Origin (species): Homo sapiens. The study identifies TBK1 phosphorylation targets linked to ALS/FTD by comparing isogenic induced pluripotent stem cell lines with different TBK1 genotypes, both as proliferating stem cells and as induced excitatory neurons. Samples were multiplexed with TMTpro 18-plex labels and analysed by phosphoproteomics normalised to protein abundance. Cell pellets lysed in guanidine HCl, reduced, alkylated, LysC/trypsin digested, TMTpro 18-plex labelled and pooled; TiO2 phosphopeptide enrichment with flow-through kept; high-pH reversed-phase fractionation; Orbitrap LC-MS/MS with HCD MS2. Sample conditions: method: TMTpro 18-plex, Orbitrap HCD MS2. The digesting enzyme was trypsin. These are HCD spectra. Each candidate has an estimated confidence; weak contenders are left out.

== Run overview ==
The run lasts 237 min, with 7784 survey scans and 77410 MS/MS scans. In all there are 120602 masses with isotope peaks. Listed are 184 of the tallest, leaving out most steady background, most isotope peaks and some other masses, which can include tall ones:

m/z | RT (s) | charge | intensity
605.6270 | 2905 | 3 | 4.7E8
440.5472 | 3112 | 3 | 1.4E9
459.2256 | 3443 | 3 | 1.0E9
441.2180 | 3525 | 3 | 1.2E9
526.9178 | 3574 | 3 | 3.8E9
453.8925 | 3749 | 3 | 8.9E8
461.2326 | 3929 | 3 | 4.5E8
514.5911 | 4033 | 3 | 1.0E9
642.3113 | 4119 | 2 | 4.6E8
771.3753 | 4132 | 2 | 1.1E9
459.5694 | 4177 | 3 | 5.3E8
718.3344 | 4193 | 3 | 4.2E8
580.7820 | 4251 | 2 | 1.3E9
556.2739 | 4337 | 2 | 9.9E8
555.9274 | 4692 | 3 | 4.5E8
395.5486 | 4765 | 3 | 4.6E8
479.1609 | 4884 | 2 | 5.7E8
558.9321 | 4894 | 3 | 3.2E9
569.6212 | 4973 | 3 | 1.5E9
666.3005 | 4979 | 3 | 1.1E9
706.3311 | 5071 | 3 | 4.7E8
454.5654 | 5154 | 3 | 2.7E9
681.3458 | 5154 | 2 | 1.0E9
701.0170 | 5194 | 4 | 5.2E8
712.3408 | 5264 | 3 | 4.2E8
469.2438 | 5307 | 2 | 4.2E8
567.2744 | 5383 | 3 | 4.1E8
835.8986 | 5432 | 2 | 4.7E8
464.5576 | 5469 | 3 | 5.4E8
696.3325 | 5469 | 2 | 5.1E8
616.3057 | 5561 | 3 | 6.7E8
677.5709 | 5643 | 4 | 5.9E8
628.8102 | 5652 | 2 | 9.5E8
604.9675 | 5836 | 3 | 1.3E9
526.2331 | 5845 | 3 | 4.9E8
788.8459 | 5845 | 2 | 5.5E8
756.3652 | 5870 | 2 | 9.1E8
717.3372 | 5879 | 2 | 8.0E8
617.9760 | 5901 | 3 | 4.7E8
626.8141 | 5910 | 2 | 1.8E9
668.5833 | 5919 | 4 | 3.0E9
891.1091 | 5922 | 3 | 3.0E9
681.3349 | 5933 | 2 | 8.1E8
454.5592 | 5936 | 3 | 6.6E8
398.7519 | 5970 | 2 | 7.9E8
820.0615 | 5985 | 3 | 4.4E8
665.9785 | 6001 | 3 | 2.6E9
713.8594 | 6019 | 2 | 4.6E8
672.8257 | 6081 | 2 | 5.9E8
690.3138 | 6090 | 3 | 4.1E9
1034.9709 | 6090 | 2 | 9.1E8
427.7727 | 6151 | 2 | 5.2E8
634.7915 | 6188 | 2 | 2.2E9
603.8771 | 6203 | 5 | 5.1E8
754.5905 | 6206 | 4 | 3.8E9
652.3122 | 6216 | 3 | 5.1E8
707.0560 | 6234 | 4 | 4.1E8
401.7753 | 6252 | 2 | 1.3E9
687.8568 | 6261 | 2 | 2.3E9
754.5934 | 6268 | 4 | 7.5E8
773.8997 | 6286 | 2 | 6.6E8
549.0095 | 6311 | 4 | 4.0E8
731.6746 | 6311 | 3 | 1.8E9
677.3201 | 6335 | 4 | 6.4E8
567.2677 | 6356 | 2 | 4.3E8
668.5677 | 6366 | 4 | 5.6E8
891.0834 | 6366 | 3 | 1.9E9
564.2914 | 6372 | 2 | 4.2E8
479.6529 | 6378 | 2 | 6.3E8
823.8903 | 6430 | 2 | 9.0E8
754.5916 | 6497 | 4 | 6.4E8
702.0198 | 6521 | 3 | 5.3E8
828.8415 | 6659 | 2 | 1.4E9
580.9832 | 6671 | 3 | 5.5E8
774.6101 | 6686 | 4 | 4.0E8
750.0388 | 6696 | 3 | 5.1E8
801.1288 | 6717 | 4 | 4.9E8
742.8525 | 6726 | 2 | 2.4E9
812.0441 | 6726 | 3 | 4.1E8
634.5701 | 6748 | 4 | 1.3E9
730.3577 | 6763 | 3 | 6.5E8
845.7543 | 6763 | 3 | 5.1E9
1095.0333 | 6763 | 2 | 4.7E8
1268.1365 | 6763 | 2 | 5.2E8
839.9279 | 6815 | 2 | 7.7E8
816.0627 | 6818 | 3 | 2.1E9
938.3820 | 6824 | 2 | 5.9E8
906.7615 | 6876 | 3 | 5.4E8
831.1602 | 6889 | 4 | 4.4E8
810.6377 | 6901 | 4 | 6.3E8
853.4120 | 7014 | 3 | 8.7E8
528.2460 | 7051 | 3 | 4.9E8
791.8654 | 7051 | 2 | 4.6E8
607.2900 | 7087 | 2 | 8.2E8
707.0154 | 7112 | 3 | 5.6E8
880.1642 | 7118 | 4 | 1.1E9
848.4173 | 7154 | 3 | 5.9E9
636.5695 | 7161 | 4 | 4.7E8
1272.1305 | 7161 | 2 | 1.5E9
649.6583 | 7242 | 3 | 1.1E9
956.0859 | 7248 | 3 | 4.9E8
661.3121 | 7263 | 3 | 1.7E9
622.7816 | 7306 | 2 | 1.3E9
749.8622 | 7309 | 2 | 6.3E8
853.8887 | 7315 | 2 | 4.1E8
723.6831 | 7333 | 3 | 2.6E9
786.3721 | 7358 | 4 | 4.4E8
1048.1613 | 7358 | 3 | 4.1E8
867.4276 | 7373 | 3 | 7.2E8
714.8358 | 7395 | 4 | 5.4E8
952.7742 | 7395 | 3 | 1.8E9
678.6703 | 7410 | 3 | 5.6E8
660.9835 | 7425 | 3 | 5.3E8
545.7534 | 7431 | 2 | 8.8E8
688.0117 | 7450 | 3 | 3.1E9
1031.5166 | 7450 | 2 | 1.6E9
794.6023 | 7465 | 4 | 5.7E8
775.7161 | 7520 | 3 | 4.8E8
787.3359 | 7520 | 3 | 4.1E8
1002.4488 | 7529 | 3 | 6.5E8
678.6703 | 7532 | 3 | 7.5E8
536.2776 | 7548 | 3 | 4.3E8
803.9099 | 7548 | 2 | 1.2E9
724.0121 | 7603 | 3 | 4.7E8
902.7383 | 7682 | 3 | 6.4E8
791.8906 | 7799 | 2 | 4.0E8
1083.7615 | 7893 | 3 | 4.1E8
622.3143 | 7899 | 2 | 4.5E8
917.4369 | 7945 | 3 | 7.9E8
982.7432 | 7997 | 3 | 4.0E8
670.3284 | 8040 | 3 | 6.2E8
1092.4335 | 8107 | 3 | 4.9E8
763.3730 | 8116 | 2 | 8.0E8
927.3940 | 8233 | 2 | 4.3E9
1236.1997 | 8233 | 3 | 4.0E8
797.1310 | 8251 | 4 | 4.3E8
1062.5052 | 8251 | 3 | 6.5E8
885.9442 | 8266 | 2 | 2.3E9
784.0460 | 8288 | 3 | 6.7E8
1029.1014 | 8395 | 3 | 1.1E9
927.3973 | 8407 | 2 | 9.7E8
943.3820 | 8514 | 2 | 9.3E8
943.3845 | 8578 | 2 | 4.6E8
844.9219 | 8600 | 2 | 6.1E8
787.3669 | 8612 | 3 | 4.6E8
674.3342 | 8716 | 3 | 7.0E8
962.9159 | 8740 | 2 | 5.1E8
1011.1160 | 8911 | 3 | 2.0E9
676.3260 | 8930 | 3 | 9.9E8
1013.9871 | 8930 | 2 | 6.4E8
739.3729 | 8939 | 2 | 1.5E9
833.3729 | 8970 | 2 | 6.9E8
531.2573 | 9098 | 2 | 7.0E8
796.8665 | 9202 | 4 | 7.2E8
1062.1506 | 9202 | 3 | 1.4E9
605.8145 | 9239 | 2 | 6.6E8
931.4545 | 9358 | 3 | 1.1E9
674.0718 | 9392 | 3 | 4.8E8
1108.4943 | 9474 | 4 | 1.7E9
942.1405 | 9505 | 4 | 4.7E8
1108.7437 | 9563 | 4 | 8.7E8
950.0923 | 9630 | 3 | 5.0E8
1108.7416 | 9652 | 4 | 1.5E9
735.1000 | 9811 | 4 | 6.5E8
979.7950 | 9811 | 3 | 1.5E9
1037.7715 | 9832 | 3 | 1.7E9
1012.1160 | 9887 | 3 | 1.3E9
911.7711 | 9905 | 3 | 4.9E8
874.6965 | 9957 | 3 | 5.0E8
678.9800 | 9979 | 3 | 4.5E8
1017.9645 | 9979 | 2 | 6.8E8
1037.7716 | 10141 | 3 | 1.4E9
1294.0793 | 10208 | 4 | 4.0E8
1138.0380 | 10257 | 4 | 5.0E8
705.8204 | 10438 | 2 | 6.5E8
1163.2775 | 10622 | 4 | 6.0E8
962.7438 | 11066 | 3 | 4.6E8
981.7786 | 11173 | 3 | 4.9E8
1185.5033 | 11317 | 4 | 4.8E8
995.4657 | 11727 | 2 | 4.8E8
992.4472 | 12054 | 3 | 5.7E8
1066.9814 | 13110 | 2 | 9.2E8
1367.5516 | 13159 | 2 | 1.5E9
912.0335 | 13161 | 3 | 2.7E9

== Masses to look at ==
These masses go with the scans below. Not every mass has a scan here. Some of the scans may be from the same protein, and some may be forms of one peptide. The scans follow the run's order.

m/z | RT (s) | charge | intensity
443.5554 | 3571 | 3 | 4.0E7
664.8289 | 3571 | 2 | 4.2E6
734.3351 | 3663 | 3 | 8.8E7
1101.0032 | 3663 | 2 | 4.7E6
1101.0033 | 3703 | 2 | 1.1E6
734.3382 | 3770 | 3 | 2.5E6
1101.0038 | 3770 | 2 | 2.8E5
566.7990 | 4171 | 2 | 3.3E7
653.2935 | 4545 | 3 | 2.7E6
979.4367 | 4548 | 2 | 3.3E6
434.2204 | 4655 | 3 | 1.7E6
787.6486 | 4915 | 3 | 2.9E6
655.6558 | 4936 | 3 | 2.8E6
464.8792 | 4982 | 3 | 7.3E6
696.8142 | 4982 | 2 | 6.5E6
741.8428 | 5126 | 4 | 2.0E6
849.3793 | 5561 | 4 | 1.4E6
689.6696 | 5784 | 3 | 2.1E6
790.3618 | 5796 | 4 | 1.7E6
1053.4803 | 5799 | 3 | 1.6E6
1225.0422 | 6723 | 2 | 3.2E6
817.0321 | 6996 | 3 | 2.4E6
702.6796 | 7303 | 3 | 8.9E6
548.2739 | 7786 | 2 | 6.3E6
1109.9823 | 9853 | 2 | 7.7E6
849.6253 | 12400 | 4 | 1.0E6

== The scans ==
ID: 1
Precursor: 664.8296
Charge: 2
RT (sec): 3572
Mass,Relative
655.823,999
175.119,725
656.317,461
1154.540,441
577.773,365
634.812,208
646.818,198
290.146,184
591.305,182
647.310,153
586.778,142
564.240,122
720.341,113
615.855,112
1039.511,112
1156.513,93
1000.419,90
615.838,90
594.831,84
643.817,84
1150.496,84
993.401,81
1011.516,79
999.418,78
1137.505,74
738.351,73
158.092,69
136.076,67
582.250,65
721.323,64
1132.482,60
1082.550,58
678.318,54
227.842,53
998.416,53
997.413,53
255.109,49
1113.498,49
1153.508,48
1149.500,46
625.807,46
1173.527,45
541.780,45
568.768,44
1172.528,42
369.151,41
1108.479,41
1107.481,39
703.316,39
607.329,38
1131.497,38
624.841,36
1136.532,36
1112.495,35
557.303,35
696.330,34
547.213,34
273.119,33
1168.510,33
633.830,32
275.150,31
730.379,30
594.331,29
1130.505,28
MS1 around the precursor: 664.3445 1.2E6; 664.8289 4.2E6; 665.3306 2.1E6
Identified fragments:
175.119  y_1
290.146  y_2
582.250  y_4
738.351  y_5
591.305  b_4
1039.511  b_7
1154.540  b_8
577.773  b_8^2+
158.092  y_1-17
273.119  y_2-17
564.240  y_4-18
720.341  y_5-18
721.323  y_5-17
730.379  b_5-17
1136.532  b_8-18
1137.505  b_8-17
568.768  b_8-18^2+
1011.516  a_7
655.823  p-18^2+
656.317  p-17^2+
136.076  Imm-Y
Proposed peptide: [+304.2071]-GGGDRYEDR, firm

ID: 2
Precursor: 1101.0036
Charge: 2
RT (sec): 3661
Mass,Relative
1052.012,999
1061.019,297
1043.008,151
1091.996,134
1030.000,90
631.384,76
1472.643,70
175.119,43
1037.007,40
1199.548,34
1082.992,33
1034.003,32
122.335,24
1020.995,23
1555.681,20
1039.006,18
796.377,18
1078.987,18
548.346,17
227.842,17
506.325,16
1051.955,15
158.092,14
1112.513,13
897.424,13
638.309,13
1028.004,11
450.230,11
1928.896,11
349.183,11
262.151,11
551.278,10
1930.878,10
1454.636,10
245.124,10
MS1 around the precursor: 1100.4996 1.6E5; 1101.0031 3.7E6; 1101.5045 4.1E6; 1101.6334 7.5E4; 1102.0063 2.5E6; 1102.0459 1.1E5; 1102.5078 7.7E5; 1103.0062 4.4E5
Identified fragments:
175.119  y_1
262.151  y_2
349.183  y_3
450.230  y_4
551.278  y_5
638.309  y_6
796.377  y_8
897.424  y_9
1112.513  y_11
1199.548  y_12
1472.643  y_15
548.346  b_2
158.092  y_1-17
245.124  y_2-17
1454.636  y_15-18
1555.681  y_16-98
631.384  b_3-98
1928.896  b_17-98
1052.012  p-98^2+
1091.996  p-18^2+
Proposed peptide: [+304.2071]-SRT[+79.9663]GSESSQTGTSTTSSR, good / [+304.2071]-SRTGS[+79.9663]ESSQTGTSTTSSR, speculative
Positional isomers that this scan does not fully resolve.

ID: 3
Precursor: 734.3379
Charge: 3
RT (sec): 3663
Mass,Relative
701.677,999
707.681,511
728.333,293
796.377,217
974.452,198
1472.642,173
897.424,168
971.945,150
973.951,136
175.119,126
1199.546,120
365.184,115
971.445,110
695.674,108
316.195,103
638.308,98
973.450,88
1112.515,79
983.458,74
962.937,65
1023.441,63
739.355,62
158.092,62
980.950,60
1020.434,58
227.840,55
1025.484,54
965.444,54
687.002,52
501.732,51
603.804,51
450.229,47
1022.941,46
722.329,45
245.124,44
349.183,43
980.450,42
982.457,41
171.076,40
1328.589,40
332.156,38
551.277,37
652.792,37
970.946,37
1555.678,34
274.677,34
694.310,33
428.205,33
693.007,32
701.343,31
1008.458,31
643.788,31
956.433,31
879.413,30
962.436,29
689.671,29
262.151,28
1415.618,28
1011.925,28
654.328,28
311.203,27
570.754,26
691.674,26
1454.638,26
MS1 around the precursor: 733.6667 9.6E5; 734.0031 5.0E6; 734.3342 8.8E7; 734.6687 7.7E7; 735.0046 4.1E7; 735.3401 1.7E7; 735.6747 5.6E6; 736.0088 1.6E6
Same neutral mass as scan 2, in a different charge state and at about the same time. The peaks in common include scan 2's y_4, y_5, y_6, y_8, y_9, y_11, y_12 and y_15.
Identified fragments:
175.119  y_1
262.151  y_2
349.183  y_3
450.229  y_4
551.277  y_5
638.308  y_6
739.355  y_7
796.377  y_8
897.424  y_9
1025.484  y_10
1112.515  y_11
1199.546  y_12
1328.589  y_13
1415.618  y_14
1472.642  y_15
274.677  b_2^2+
365.184  b_3^2+
501.732  b_6^2+
652.792  b_9^2+
158.092  y_1-17
245.124  y_2-17
332.156  y_3-17
722.329  y_7-17
879.413  y_9-18
1008.458  y_10-17
1454.638  y_15-18
1555.678  y_16-98
316.195  b_3-98^2+
428.205  b_5-18^2+
603.804  b_9-98^2+
643.788  b_9-18^2+
654.328  b_10-98^2+
694.310  b_10-18^2+
701.677  p-98^3+
728.333  p-18^3+
Proposed peptide: [+304.2071]-SRT[+79.9663]GSESSQTGTSTTSSR, fair / [+304.2071]-S[+79.9663]RTGSESSQTGTSTTSSR, speculative
Positional isomers that this scan does not fully resolve.

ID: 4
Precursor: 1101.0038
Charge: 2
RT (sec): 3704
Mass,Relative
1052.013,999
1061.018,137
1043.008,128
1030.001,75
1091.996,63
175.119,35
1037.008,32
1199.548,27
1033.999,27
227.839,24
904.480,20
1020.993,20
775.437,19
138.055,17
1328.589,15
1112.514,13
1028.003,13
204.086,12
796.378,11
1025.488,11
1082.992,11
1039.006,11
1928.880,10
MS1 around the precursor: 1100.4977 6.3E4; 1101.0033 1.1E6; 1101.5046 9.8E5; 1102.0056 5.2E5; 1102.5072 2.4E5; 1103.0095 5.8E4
Identified fragments:
175.119  y_1
796.378  y_8
1025.488  y_10
1112.514  y_11
1199.548  y_12
1328.589  y_13
775.437  b_5-98
904.480  b_6-98
1052.013  p-98^2+
1091.996  p-18^2+
Proposed peptide: [+304.2071]-S[+79.9663]RTGSESSQTGTSTTSSR, tentative / [+304.2071]-SRTGS[+79.9663]ESSQTGTSTTSSR, speculative / [+304.2071]-SRT[+79.9663]GSESSQTGTSTTSSR, speculative
Positional isomers that this scan does not fully resolve.

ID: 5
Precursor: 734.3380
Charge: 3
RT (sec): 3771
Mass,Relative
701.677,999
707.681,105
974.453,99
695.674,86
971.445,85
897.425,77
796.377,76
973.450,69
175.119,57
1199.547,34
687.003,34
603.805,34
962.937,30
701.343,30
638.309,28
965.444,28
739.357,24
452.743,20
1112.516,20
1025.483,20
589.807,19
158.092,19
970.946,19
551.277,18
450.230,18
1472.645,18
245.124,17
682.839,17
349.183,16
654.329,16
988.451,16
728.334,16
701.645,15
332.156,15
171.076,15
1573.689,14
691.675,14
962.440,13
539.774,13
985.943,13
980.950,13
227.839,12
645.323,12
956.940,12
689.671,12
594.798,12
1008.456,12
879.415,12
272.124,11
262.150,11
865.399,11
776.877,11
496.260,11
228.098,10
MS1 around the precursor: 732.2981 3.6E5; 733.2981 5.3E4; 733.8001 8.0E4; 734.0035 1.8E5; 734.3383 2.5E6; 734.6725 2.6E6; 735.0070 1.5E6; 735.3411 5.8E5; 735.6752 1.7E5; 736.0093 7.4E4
Same neutral mass as scan 2, at another charge, but 2 min later. A modification may sit on another residue here, which would move the fragments between the two sites. The peaks in common include scan 2's y_4, y_5, y_6, y_8, y_9, y_11, y_12 and y_15.
Identified fragments:
175.119  y_1
262.150  y_2
349.183  y_3
450.230  y_4
551.277  y_5
638.309  y_6
739.357  y_7
796.377  y_8
897.425  y_9
1025.483  y_10
1112.516  y_11
1199.547  y_12
1472.645  y_15
1573.689  y_16
865.399  y_17^2+
158.092  y_1-17
245.124  y_2-17
332.156  y_3-17
879.415  y_9-18
1008.456  y_10-17
452.743  b_6-98^2+
496.260  b_7-98^2+
539.774  b_8-98^2+
603.805  b_9-98^2+
654.329  b_10-98^2+
682.839  b_11-98^2+
776.877  b_13-98^2+
701.677  p-98^3+
728.334  p-18^3+
Proposed peptide: [+304.2071]-S[+79.9663]RTGSESSQTGTSTTSSR, good

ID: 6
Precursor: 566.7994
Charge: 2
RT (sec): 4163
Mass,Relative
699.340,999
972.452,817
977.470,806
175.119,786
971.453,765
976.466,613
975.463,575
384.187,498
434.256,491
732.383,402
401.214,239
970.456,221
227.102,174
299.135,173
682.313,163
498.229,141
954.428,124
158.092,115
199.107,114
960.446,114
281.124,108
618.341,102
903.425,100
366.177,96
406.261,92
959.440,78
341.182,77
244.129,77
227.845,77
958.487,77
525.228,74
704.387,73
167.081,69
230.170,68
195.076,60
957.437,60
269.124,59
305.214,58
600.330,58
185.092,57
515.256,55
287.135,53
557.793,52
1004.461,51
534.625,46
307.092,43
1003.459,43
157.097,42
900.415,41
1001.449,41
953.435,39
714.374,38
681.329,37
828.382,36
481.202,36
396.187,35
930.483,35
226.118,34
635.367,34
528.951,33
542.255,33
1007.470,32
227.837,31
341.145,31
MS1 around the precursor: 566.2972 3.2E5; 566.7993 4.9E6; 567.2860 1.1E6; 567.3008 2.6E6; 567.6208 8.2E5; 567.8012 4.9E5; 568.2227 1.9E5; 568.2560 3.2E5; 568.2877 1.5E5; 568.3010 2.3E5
Identified fragments:
175.119  y_1
401.214  y_3
515.256  y_4
699.340  y_6
434.256  b_1
618.341  b_3
732.383  b_4
958.487  b_6
158.092  y_1-17
287.135  y_2-17
384.187  y_3-17
498.229  y_4-17
681.329  y_6-18
682.313  y_6-17
600.330  b_3-18
714.374  b_4-18
406.261  a_1
704.387  a_4
930.483  a_6
557.793  p-18^2+
157.097  int. PS-28
167.081  int. PS-18
185.092  int. PS
199.107  int. PE-28
227.102  int. PE
281.124  int. PSN-18
299.135  int. PSN
341.145  int. NPE
396.187  int. PSNP
525.228  int. PSNPE
305.214  tag ion
Proposed peptide: [+304.2071]-EPSNPER, good

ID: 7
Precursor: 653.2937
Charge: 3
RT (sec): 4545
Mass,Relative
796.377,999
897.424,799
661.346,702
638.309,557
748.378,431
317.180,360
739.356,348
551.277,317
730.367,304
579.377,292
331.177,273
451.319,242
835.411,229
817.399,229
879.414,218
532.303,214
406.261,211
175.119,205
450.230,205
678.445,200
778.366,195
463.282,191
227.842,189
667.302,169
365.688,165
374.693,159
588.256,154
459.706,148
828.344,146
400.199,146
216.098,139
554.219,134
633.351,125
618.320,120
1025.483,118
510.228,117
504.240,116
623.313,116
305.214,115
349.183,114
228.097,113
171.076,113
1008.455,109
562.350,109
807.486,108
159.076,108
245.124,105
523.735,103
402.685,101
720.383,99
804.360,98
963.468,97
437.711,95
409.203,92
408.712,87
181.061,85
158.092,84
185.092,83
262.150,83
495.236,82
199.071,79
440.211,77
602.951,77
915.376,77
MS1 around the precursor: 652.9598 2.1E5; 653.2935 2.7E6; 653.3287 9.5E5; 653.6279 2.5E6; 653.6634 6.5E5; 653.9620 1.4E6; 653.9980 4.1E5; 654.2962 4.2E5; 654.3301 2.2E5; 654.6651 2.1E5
Compared with scan 5, the neutral mass is about 243.13 Da lighter. Recurring here: scan 5's y_3, y_4, y_5, y_6, y_7, y_8, y_9 and y_10.
Identified fragments:
175.119  y_1
262.150  y_2
349.183  y_3
450.230  y_4
551.277  y_5
638.309  y_6
739.356  y_7
796.377  y_8
897.424  y_9
1025.483  y_10
406.261  b_1
463.282  b_2
158.092  y_1-17
245.124  y_2-17
778.366  y_8-18
879.414  y_9-18
440.211  y_9-18^2+
1008.455  y_10-17
504.240  y_10-18^2+
532.303  b_3-98
661.346  b_4-98
748.378  b_5-98
828.344  b_5-18
835.411  b_6-98
915.376  b_6-18
963.468  b_7-98
159.076  int. TG
216.098  int. SQ
305.214  tag ion
Proposed peptide: [+304.2071]-TGS[+79.9663]ESSQTGTSTTSSR, firm

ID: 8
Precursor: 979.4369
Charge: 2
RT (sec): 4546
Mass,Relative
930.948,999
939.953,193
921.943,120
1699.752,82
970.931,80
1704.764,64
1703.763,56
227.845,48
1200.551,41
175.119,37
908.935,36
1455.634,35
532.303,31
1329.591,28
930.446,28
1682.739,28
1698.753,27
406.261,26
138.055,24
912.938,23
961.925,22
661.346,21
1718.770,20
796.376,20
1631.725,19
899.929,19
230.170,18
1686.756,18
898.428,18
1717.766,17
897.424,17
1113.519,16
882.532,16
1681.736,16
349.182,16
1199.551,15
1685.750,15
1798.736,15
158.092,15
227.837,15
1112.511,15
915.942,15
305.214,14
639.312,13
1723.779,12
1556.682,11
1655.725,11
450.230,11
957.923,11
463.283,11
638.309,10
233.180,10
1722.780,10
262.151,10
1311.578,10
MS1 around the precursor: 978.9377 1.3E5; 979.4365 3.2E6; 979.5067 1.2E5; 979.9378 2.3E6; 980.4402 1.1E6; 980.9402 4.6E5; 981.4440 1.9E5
The same neutral mass as scan 7, at another charge and at about the same time. Recurring here: scan 7's b_2, y_1, y_2, y_3, y_4, y_6, y_8 and y_9.
Identified fragments:
175.119  y_1
262.151  y_2
349.182  y_3
450.230  y_4
638.309  y_6
796.376  y_8
897.424  y_9
1112.511  y_11
1199.551  y_12
406.261  b_1
463.283  b_2
158.092  y_1-17
532.303  b_3-98
661.346  b_4-98
930.446  p-98^2+
970.931  p-17^2+
305.214  tag ion
898.428  y_9 isotope
1113.519  y_11 isotope
Proposed peptide: [+304.2071]-TGS[+79.9663]ESSQTGTSTTSSR, firm

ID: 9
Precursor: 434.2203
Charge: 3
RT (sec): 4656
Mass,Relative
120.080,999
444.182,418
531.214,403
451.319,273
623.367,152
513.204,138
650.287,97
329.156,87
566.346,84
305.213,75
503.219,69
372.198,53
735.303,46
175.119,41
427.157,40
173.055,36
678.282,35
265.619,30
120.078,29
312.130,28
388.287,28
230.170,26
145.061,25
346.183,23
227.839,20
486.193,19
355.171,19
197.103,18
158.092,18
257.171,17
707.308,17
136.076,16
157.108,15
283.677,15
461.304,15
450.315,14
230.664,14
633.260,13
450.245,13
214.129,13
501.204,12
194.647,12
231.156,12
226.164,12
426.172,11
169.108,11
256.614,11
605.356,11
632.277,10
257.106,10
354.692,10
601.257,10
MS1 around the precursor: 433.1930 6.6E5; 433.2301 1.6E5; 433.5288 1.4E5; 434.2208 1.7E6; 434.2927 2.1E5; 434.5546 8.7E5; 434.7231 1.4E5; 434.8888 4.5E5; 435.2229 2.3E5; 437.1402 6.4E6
Identified fragments:
451.319  y_1
226.164  y_1^2+
566.346  y_2
283.677  y_2^2+
623.367  y_3
214.129  b_2
329.156  b_3
444.182  b_4
531.214  b_5
678.282  b_6
735.303  b_7
605.356  y_3-18
197.103  b_2-17
312.130  b_3-17
426.172  b_4-18
427.157  b_4-17
513.204  b_5-18
257.106  b_5-18^2+
503.219  a_5
650.287  a_6
707.308  a_7
145.061  int. GD-28
173.055  int. GD
120.080  Imm-F
305.213  tag ion
Proposed peptide: RGDDSFGDK[+304.2071], firm

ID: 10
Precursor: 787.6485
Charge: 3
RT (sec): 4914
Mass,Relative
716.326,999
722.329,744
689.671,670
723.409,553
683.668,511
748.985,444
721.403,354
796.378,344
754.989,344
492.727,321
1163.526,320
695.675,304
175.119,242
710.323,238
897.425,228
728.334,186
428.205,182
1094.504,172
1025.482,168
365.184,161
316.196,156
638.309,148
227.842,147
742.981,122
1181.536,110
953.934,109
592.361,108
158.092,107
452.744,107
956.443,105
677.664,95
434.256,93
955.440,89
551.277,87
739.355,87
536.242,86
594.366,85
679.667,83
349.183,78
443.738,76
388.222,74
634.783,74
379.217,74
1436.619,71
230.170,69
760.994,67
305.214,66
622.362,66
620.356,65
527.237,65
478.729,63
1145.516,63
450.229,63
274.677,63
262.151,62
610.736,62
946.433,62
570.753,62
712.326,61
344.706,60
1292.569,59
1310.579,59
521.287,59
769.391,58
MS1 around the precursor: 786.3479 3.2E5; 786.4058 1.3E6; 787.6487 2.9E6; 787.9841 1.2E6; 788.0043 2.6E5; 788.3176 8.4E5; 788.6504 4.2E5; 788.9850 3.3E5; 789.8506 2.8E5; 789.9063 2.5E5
Compared with scan 2, this peptide measures about 159.93 Da heavier. Shared peaks include that scan's y_1, y_2, y_3, y_4, y_5, y_6, y_8 and y_9.
Identified fragments:
175.119  y_1
262.151  y_2
349.183  y_3
450.229  y_4
551.277  y_5
638.309  y_6
739.355  y_7
796.378  y_8
897.425  y_9
1025.482  y_10
274.677  b_2^2+
365.184  b_3^2+
158.092  y_1-17
722.329  y_7-17
1094.504  y_11-98
1181.536  y_12-98
1310.579  y_13-98
316.196  b_3-98^2+
344.706  b_4-98^2+
428.205  b_5-98^2+
492.727  b_6-98^2+
536.242  b_7-98^2+
754.989  p-98^3+
305.214  tag ion
Proposed peptide: [+304.2071]-SRT[+79.9663]GS[+79.9663]ESS[+79.9663]QTGTSTTSSR, firm

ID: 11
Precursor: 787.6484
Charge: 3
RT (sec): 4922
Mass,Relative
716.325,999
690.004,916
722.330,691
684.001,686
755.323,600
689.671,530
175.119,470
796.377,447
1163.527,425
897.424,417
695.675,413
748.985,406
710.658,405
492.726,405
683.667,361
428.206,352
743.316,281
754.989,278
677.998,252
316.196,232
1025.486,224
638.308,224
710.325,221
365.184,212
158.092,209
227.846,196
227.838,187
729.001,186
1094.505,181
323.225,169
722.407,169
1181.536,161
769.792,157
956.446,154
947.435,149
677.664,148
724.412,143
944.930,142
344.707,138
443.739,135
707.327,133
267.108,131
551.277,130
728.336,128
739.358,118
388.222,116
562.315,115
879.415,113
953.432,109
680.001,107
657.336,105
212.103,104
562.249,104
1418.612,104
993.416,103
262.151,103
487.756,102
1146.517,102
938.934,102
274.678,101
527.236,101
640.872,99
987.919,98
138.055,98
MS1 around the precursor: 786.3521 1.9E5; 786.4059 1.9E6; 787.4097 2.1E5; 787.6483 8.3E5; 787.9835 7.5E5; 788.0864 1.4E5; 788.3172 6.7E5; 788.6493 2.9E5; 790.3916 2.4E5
Same precursor as scan 10 and at about the same time. Recurring here: that scan's y_1, y_2, y_5, y_6, y_7, y_8, y_9 and y_10.
Identified fragments:
175.119  y_1
262.151  y_2
551.277  y_5
638.308  y_6
739.358  y_7
796.377  y_8
897.424  y_9
1025.486  y_10
274.678  b_2^2+
365.184  b_3^2+
158.092  y_1-17
722.330  y_7-17
879.415  y_9-18
1094.505  y_11-98
1181.536  y_12-98
316.196  b_3-98^2+
344.707  b_4-98^2+
428.206  b_5-98^2+
492.726  b_6-98^2+
754.989  p-98^3+
755.323  p-98^3+ isotope
Proposed peptide: [+304.2071]-SRT[+79.9663]GS[+79.9663]ESS[+79.9663]QTGTSTTSSR, good / [+304.2071]-SRT[+79.9663]GS[+79.9663]ES[+79.9663]SQTGTSTTSSR, speculative
Positional isomers that this scan does not fully resolve.

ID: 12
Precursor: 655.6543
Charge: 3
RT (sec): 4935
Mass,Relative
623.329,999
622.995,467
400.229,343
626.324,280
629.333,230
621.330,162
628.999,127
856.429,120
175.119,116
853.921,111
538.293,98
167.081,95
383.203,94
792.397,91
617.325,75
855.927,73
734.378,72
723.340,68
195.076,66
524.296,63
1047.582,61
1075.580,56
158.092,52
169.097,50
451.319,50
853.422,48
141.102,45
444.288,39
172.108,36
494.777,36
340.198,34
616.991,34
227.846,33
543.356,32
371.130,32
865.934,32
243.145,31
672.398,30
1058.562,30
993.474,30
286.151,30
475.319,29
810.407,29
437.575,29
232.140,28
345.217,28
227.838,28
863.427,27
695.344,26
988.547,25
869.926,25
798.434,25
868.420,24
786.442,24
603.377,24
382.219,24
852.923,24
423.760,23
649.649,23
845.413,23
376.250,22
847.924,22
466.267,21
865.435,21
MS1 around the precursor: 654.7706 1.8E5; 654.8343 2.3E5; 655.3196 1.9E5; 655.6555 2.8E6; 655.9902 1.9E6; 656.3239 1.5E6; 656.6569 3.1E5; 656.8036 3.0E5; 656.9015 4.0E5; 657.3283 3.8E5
Identified fragments:
175.119  y_1
232.140  y_2
400.229  y_4
626.324  y_6
345.217  b_3^2+
466.267  b_6^2+
988.547  b_7
494.777  b_7^2+
1075.580  b_8
538.293  b_8^2+
158.092  y_1-17
286.151  y_3-17
382.219  y_4-18
383.203  y_4-17
695.344  y_7-98
792.397  y_8-98
993.474  y_11-98
543.356  b_2-17
672.398  b_3-17
786.442  b_4-17
1058.562  b_8-17
621.330  b_10-98^2+
734.378  b_12-98^2+
1047.582  a_8
622.995  p-98^3+
649.649  p-18^3+
141.102  int. PA-28
169.097  int. PA
623.329  p-98^3+ isotope
Proposed peptide: [+304.2071]-RVENAGGSPS[+79.9663]PEPAGR, firm

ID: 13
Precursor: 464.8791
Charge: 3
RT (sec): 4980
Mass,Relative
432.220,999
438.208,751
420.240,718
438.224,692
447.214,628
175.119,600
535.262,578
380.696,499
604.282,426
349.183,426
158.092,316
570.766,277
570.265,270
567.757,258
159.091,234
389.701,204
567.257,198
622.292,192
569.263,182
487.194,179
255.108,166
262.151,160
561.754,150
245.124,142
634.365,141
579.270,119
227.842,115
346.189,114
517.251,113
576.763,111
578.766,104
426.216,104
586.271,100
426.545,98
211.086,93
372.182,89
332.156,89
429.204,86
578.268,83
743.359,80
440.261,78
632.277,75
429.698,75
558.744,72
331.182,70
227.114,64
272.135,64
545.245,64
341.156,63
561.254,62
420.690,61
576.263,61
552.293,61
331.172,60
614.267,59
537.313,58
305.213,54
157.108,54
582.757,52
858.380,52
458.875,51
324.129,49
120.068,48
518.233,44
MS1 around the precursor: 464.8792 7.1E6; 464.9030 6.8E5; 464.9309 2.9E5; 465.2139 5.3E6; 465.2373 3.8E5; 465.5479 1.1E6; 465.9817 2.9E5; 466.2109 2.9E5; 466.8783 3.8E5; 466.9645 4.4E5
Identified fragments:
175.119  y_1
262.151  y_2
349.183  y_3
487.194  y_7^2+
420.240  b_1
535.262  b_2
346.189  b_3^2+
157.108  y_1-18
158.092  y_1-17
245.124  y_2-17
331.172  y_3-18
332.156  y_3-17
518.233  y_4-17
604.282  y_5-98
438.208  y_7-98^2+
517.251  b_2-18
380.696  b_4-98^2+
432.220  p-98^3+
458.875  p-18^3+
272.135  int. DR
159.091  Imm-W
305.213  tag ion
Proposed peptide: [+304.2071]-DDRS[+79.9663]WSSR, good / [+304.2071]-DDRSWS[+79.9663]SR, speculative
Positional isomers that this scan does not fully resolve.

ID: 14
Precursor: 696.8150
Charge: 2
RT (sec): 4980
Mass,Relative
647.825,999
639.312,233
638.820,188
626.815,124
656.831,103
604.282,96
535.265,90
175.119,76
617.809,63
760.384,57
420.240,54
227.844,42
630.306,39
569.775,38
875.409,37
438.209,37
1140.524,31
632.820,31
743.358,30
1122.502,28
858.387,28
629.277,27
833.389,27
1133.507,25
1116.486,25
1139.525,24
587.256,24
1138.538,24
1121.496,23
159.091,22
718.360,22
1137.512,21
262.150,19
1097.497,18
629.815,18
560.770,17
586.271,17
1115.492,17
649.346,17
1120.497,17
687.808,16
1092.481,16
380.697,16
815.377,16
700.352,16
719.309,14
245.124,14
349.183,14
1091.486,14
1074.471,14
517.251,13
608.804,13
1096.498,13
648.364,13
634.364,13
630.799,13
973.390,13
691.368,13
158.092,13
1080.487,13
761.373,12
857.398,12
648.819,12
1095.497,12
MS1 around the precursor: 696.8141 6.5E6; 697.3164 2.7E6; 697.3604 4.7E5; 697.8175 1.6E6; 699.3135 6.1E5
The same neutral mass as scan 13, in a different charge state and at about the same time. A modification may sit on another residue here, which would move the fragments between the two sites. Recurring here: that scan's b_1, b_2, y_1 and y_2.
Identified fragments:
175.119  y_1
262.150  y_2
973.390  y_7
420.240  b_1
535.265  b_2
691.368  b_3
158.092  y_1-17
245.124  y_2-17
604.282  y_5-98
875.409  y_7-98
438.209  y_7-98^2+
760.384  b_4-18
761.373  b_4-17
380.697  b_4-18^2+
560.770  b_7-98^2+
647.825  p-98^2+
687.808  p-18^2+
159.091  Imm-W
Proposed peptide: [+304.2071]-DDRSWS[+79.9663]SR, fair / [+304.2071]-DDRS[+79.9663]WSSR, speculative
Positional isomers that this scan does not fully resolve.

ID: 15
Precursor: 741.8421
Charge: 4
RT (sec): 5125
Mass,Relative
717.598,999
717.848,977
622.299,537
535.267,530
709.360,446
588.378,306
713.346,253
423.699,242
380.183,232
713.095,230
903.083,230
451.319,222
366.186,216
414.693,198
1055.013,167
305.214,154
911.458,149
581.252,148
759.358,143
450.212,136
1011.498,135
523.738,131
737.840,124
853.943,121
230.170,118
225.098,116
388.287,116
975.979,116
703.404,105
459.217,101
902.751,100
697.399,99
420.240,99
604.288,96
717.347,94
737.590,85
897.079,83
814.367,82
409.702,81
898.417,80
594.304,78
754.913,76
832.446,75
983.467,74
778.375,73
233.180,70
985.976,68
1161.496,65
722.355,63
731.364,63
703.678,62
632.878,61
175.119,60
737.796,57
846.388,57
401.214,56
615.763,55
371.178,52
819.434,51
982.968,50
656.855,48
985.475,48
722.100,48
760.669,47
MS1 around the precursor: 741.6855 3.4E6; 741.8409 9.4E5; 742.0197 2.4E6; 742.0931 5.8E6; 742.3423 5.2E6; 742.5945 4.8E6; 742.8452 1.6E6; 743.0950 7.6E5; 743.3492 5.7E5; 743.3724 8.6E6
Identified fragments: none made
Proposed peptide: not identified

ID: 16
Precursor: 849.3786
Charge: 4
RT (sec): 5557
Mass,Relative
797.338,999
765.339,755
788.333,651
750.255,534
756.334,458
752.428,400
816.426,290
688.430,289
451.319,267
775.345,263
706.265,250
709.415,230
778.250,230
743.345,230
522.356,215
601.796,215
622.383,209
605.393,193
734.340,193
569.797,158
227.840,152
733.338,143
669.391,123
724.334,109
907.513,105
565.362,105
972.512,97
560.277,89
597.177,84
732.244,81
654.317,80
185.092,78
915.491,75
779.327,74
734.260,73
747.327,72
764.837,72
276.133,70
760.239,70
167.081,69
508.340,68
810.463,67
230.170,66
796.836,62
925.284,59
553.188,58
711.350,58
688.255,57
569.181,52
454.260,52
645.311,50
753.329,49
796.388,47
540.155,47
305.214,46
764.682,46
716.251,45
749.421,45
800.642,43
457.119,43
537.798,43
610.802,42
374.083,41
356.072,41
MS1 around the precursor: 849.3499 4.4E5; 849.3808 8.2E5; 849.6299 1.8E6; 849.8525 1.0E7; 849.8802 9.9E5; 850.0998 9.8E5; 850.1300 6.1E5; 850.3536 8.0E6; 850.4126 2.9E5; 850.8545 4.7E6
Identified fragments:
451.319  y_1
508.340  y_2
565.362  y_3
622.383  y_4
709.415  y_5
810.463  y_6
907.513  y_7
454.260  y_7^2+
749.421  b_4
305.214  tag ion
Proposed peptide: [+304.2071]-RSSNPPARSQS[+79.9663]S[+79.9663]DTEQQS[+79.9663]PTSGGGK[+304.2071], speculative / [+304.2071]-RSSNPPARSQSS[+79.9663]DT[+79.9663]EQQS[+79.9663]PTSGGGK[+304.2071], speculative / [+304.2071]-RSSNPPARS[+79.9663]QSS[+79.9663]DTEQQS[+79.9663]PTSGGGK[+304.2071], speculative / [+304.2071]-RSSNPPARS[+79.9663]QS[+79.9663]S[+79.9663]DTEQQSPTSGGGK[+304.2071], speculative
Positional isomers that this scan does not fully resolve.

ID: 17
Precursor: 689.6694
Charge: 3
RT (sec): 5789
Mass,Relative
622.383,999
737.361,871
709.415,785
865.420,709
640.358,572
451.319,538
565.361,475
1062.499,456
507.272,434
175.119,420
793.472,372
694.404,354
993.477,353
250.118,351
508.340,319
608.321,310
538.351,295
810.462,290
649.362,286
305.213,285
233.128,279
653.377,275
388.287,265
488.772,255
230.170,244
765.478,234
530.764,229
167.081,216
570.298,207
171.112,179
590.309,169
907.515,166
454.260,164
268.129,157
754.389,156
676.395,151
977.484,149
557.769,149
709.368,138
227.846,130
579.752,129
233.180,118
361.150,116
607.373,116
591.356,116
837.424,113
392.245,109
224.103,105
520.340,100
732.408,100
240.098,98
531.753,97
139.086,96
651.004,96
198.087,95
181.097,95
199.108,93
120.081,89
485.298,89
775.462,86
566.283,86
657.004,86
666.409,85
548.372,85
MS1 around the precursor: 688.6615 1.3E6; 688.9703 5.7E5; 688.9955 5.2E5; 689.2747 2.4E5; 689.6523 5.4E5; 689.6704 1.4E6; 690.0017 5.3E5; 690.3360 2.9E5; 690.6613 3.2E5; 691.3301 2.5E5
Identified fragments:
451.319  y_1
508.340  y_2
565.361  y_3
622.383  y_4
709.415  y_5
810.462  y_6
907.515  y_7
454.260  y_7^2+
392.245  b_1
507.272  b_2
608.321  b_3
737.361  b_4
865.420  b_5
993.477  b_6
488.772  y_8-98^2+
590.309  b_3-18
1062.499  b_7-98
709.368  a_4
837.424  a_5
657.004  p-98^3+
171.112  int. PT-28
181.097  int. PT-18
199.108  int. PT
305.213  tag ion
Proposed peptide: [+304.2071]-SDTEQQS[+79.9663]PTSGGGK[+304.2071], firm

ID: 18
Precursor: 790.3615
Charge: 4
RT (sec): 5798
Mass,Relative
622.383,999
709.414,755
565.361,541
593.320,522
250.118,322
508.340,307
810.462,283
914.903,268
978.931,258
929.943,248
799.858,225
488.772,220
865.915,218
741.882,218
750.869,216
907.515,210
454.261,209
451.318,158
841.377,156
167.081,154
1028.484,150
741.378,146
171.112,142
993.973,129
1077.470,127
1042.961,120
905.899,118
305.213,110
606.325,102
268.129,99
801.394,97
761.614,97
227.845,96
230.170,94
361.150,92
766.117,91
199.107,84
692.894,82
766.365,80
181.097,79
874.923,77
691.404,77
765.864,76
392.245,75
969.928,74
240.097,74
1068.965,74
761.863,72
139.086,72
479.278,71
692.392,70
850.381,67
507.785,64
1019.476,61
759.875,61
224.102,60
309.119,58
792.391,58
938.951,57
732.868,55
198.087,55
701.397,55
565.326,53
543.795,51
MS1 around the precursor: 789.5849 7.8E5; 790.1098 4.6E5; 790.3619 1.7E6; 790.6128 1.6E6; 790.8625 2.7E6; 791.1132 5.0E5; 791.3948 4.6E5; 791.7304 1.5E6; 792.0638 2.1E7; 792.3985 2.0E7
Against scan 17, this peptide measures about 1091.43 Da heavier. The peaks in common include that scan's y_1, y_2, y_3, y_4, y_5, y_6, y_7 and y_7^2+.
Identified fragments:
451.318  y_1
508.340  y_2
565.361  y_3
622.383  y_4
709.414  y_5
810.462  y_6
907.515  y_7
454.261  y_7^2+
392.245  b_1
479.278  b_2
593.320  b_3
507.785  b_7^2+
799.858  b_12^2+
850.381  b_13^2+
914.903  b_14^2+
978.931  b_15^2+
1042.961  b_16^2+
691.404  y_5-18
692.392  y_5-17
488.772  y_8-98^2+
606.325  b_9-98^2+
750.869  b_12-98^2+
801.394  b_13-98^2+
841.377  b_13-18^2+
865.915  b_14-98^2+
905.899  b_14-18^2+
929.943  b_15-98^2+
969.928  b_15-18^2+
993.973  b_16-98^2+
1077.470  b_17-98^2+
565.326  a_3
765.864  p-98^4+
171.112  int. PT-28
181.097  int. PT-18
199.107  int. PT
305.213  tag ion
766.117  p-98^4+ isotope
766.365  p-98^4+ 2nd isotope
Proposed peptide: [+304.2071]-SSNPPARS[+79.9663]QSSDTEQQS[+79.9663]PTSGGGK[+304.2071], fair / [+304.2071]-SSNPPARSQS[+79.9663]SDTEQQS[+79.9663]PTSGGGK[+304.2071], speculative / [+304.2071]-SSNPPARSQSS[+79.9663]DTEQQS[+79.9663]PTSGGGK[+304.2071], speculative
Positional isomers that this scan does not fully resolve.

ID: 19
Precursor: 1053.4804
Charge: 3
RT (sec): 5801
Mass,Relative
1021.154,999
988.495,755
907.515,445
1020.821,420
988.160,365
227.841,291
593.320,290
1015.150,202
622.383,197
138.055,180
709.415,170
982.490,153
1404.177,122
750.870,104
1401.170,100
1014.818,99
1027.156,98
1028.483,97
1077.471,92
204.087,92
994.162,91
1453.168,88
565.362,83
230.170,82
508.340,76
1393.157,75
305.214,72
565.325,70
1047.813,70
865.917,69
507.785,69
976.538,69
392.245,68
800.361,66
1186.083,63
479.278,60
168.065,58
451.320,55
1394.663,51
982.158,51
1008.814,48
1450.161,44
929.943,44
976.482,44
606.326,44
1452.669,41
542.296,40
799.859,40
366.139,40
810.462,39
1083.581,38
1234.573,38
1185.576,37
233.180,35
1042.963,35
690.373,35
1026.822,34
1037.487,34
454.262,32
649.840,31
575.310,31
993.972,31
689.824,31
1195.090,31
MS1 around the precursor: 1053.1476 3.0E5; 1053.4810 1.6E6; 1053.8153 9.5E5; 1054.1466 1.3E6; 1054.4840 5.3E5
Against scan 17, this peptide measures about 1091.43 Da heavier. Shared peaks include scan 17's y_1, y_2, y_3, y_4, y_5, y_6, y_7 and y_7^2+.
Identified fragments:
451.320  y_1
508.340  y_2
565.362  y_3
622.383  y_4
709.415  y_5
810.462  y_6
907.515  y_7
454.262  y_7^2+
392.245  b_1
479.278  b_2
593.320  b_3
690.373  b_4
507.785  b_7^2+
799.859  b_12^2+
1042.963  b_16^2+
976.538  y_8-98
1234.573  y_21-98^2+
575.310  b_3-18
1083.581  b_8-98
542.296  b_8-98^2+
606.326  b_9-98^2+
649.840  b_10-98^2+
689.824  b_10-18^2+
750.870  b_12-98^2+
865.917  b_14-98^2+
929.943  b_15-98^2+
993.972  b_16-98^2+
1077.471  b_17-98^2+
565.325  a_3
1020.821  p-98^3+
1047.813  p-17^3+
305.214  tag ion
800.361  b_12^2+ isotope
1021.154  p-98^3+ isotope
Proposed peptide: [+304.2071]-SSNPPARS[+79.9663]QSSDTEQQS[+79.9663]PTSGGGK[+304.2071], firm

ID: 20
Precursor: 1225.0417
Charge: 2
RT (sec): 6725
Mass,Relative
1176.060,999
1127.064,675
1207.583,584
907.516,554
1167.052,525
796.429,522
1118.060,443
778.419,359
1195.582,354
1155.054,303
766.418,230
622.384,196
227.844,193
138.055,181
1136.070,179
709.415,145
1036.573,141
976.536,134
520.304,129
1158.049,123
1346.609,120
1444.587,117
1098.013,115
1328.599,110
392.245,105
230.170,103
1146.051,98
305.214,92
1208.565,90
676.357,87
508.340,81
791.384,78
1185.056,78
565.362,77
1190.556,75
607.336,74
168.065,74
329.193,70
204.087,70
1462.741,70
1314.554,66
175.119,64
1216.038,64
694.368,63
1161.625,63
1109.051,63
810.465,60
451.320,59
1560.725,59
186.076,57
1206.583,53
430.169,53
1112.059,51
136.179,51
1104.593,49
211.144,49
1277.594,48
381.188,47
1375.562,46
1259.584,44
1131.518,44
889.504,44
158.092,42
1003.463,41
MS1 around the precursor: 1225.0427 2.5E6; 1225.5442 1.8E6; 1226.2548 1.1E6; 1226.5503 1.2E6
Against scan 17, this peptide measures about 382.08 Da heavier. Shared peaks include scan 17's b_1, y_1, y_2, y_3, y_4, y_5, y_6 and y_7. Shifted by that mass: scan 17's b_6 to 1375.562 (b_9 here).
Identified fragments:
451.320  y_1
508.340  y_2
565.362  y_3
622.384  y_4
709.415  y_5
810.465  y_6
907.516  y_7
1560.725  y_12
392.245  b_1
520.304  b_2
607.336  b_3
1375.562  b_9
889.504  y_7-18
976.536  y_8-98
1104.593  y_9-98
1462.741  y_12-98
676.357  b_4-98
791.384  b_5-98
1277.594  b_9-98
1444.587  b_10-98
1176.060  p-98^2+
1216.038  p-18^2+
305.214  tag ion
Proposed peptide: [+304.2071]-SQSS[+79.9663]DTEQQS[+79.9663]PTSGGGK[+304.2071], fair / [+304.2071]-SQSSDT[+79.9663]EQQS[+79.9663]PTSGGGK[+304.2071], speculative
Positional isomers that this scan does not fully resolve.

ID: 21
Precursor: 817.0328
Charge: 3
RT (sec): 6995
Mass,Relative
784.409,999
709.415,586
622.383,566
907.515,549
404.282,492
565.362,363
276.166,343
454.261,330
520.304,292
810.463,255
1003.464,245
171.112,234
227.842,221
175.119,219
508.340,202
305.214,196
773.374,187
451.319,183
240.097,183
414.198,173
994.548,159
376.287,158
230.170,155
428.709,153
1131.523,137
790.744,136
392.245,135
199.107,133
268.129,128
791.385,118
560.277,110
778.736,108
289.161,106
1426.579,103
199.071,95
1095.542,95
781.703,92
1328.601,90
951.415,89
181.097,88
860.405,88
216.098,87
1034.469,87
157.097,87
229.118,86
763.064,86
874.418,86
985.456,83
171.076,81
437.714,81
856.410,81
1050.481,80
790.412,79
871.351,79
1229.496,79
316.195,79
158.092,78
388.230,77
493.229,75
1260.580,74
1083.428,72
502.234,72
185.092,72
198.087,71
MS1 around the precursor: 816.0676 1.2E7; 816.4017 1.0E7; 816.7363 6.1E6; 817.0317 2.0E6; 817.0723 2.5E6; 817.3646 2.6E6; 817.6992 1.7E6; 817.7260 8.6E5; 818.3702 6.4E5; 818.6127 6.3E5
Compared with scan 17, the neutral mass is about 382.09 Da heavier. The peaks in common include scan 17's y_1, y_2, y_3, y_4, y_5, y_6, y_7 and y_7^2+.
Identified fragments:
451.319  y_1
508.340  y_2
565.362  y_3
622.383  y_4
709.415  y_5
810.463  y_6
907.515  y_7
454.261  y_7^2+
994.548  y_8
392.245  b_1
520.304  b_2
791.385  b_5-98
871.351  b_5-18
1229.496  b_8-98
414.198  int. QSPT
305.214  tag ion
Proposed peptide: [+304.2071]-SQS[+79.9663]SDT[+79.9663]EQQSPTSGGGK[+304.2071], tentative / [+304.2071]-SQSS[+79.9663]DT[+79.9663]EQQSPTSGGGK[+304.2071], speculative / [+304.2071]-SQS[+79.9663]S[+79.9663]DTEQQSPTSGGGK[+304.2071], speculative
Positional isomers that this scan does not fully resolve.

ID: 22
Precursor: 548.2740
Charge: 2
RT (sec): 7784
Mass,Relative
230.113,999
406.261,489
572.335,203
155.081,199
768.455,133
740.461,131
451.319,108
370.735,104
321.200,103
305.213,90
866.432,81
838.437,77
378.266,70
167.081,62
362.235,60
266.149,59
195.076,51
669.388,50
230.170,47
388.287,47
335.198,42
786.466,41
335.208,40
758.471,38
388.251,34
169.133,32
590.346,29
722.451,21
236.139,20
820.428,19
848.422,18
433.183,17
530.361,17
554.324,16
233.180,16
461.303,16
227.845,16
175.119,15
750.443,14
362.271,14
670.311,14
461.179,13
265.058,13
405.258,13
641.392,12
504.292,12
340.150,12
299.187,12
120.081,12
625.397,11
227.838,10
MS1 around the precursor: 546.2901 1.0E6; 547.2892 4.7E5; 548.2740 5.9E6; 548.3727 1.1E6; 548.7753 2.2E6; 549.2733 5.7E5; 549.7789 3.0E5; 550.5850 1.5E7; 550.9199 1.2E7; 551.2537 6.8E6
Identified fragments:
230.113  y_3
406.261  b_1
670.311  b_3
866.432  b_5
572.335  b_3-98
669.388  b_4-98
768.455  b_5-98
848.422  b_5-18
378.266  a_1
838.437  a_5
155.081  int. PG
265.058  int. PS[+79.9663]
461.179  int. PS[+79.9663]PV
305.213  tag ion
Proposed peptide: [+304.2071]-TPS[+79.9663]PVPGG, good

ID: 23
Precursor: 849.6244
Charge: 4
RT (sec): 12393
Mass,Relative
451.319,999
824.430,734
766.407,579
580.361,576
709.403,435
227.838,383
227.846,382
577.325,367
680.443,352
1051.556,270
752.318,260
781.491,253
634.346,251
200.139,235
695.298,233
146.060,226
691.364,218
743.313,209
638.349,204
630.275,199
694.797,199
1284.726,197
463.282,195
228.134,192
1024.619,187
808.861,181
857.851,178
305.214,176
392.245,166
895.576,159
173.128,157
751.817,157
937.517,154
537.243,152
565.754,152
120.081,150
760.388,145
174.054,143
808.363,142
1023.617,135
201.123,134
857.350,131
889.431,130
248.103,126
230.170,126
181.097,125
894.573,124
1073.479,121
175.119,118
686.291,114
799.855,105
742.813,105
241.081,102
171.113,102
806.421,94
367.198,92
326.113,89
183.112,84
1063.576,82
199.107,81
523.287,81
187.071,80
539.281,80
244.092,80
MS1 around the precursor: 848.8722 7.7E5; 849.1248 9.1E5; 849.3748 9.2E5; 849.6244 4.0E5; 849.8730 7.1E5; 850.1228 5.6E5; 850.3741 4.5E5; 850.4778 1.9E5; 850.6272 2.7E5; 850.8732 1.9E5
Identified fragments: none made
Proposed peptide: unidentified
A peptide near this m/z would explain some peaks: [+304.2071]-M[+15.9949]SVQPTVSLGGFEITPPVVLR/3 at m/z 849.81, with y_1 175.119, b_2 539.281, b_3 638.349, y_6 680.443, b_4 766.407, y_7 781.491, y_8 894.573, y_9 1023.617, b_7 1063.576, y_12 1284.726

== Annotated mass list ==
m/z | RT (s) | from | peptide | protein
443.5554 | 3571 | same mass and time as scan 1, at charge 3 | [+304.2071]-GGGDRYEDR | EIF4B
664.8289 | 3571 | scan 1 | [+304.2071]-GGGDRYEDR | EIF4B
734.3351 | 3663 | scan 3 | [+304.2071]-SRT[+79.9663]GSESSQTGTSTTSSR (site uncertain) | EIF4B
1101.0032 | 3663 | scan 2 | [+304.2071]-SRT[+79.9663]GSESSQTGTSTTSSR (site uncertain) | EIF4B
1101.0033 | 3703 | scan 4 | [+304.2071]-S[+79.9663]RTGSESSQTGTSTTSSR (site uncertain) | EIF4B
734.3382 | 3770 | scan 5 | [+304.2071]-S[+79.9663]RTGSESSQTGTSTTSSR | EIF4B
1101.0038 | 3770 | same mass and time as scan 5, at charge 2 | [+304.2071]-S[+79.9663]RTGSESSQTGTSTTSSR | EIF4B
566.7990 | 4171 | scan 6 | [+304.2071]-EPSNPER | EIF4B
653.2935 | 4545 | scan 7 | [+304.2071]-TGS[+79.9663]ESSQTGTSTTSSR | EIF4B
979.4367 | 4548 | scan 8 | [+304.2071]-TGS[+79.9663]ESSQTGTSTTSSR | EIF4B
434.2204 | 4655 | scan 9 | RGDDSFGDK[+304.2071] | EIF4B
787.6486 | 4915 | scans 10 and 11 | [+304.2071]-SRT[+79.9663]GS[+79.9663]ESS[+79.9663]QTGTSTTSSR | EIF4B
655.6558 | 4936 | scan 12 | [+304.2071]-RVENAGGSPS[+79.9663]PEPAGR | RSAD1
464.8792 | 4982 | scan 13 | [+304.2071]-DDRS[+79.9663]WSSR (site uncertain) | EIF4B
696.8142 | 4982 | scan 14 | [+304.2071]-DDRSWS[+79.9663]SR (site uncertain) | EIF4B
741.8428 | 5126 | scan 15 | unassigned | -
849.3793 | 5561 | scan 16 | [+304.2071]-RSSNPPARSQS[+79.9663]S[+79.9663]DTEQQS[+79.9663]PTSGGGK[+304.2071] (only a guess) | EIF4B, if the peptide is right
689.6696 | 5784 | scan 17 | [+304.2071]-SDTEQQS[+79.9663]PTSGGGK[+304.2071] | EIF4B
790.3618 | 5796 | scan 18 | [+304.2071]-SSNPPARS[+79.9663]QSSDTEQQS[+79.9663]PTSGGGK[+304.2071] (site uncertain) | EIF4B
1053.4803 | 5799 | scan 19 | [+304.2071]-SSNPPARS[+79.9663]QSSDTEQQS[+79.9663]PTSGGGK[+304.2071] | EIF4B
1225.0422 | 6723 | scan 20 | [+304.2071]-SQSS[+79.9663]DTEQQS[+79.9663]PTSGGGK[+304.2071] (site uncertain) | EIF4B
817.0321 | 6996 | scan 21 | [+304.2071]-SQS[+79.9663]SDT[+79.9663]EQQSPTSGGGK[+304.2071] (site uncertain) | EIF4B
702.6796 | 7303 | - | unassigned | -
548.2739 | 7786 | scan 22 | [+304.2071]-TPS[+79.9663]PVPGG | RSAD1
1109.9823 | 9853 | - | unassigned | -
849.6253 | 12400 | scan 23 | unassigned | -

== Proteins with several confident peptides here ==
- Scans 1, 2, 3, 4, 5, 6, 7, 8, 9, 10, 11, 13, 14, 17, 18, 19, 20 and 21: 9 peptides of Eukaryotic translation initiation factor 4B (EIF4B, P23588). These scans cover residues 129-135, 215-223, 293-301, 306-313, 418-435 and 488-511 of its 611 residues. Scan 16 may belong here too.
- Scans 12 and 22: 2 peptides of Radical S-adenosyl methionine domain-containing protein 1, mitochondrial (RSAD1, Q9HA92). These scans cover residues 23-38 and 435-442 of its 442 residues.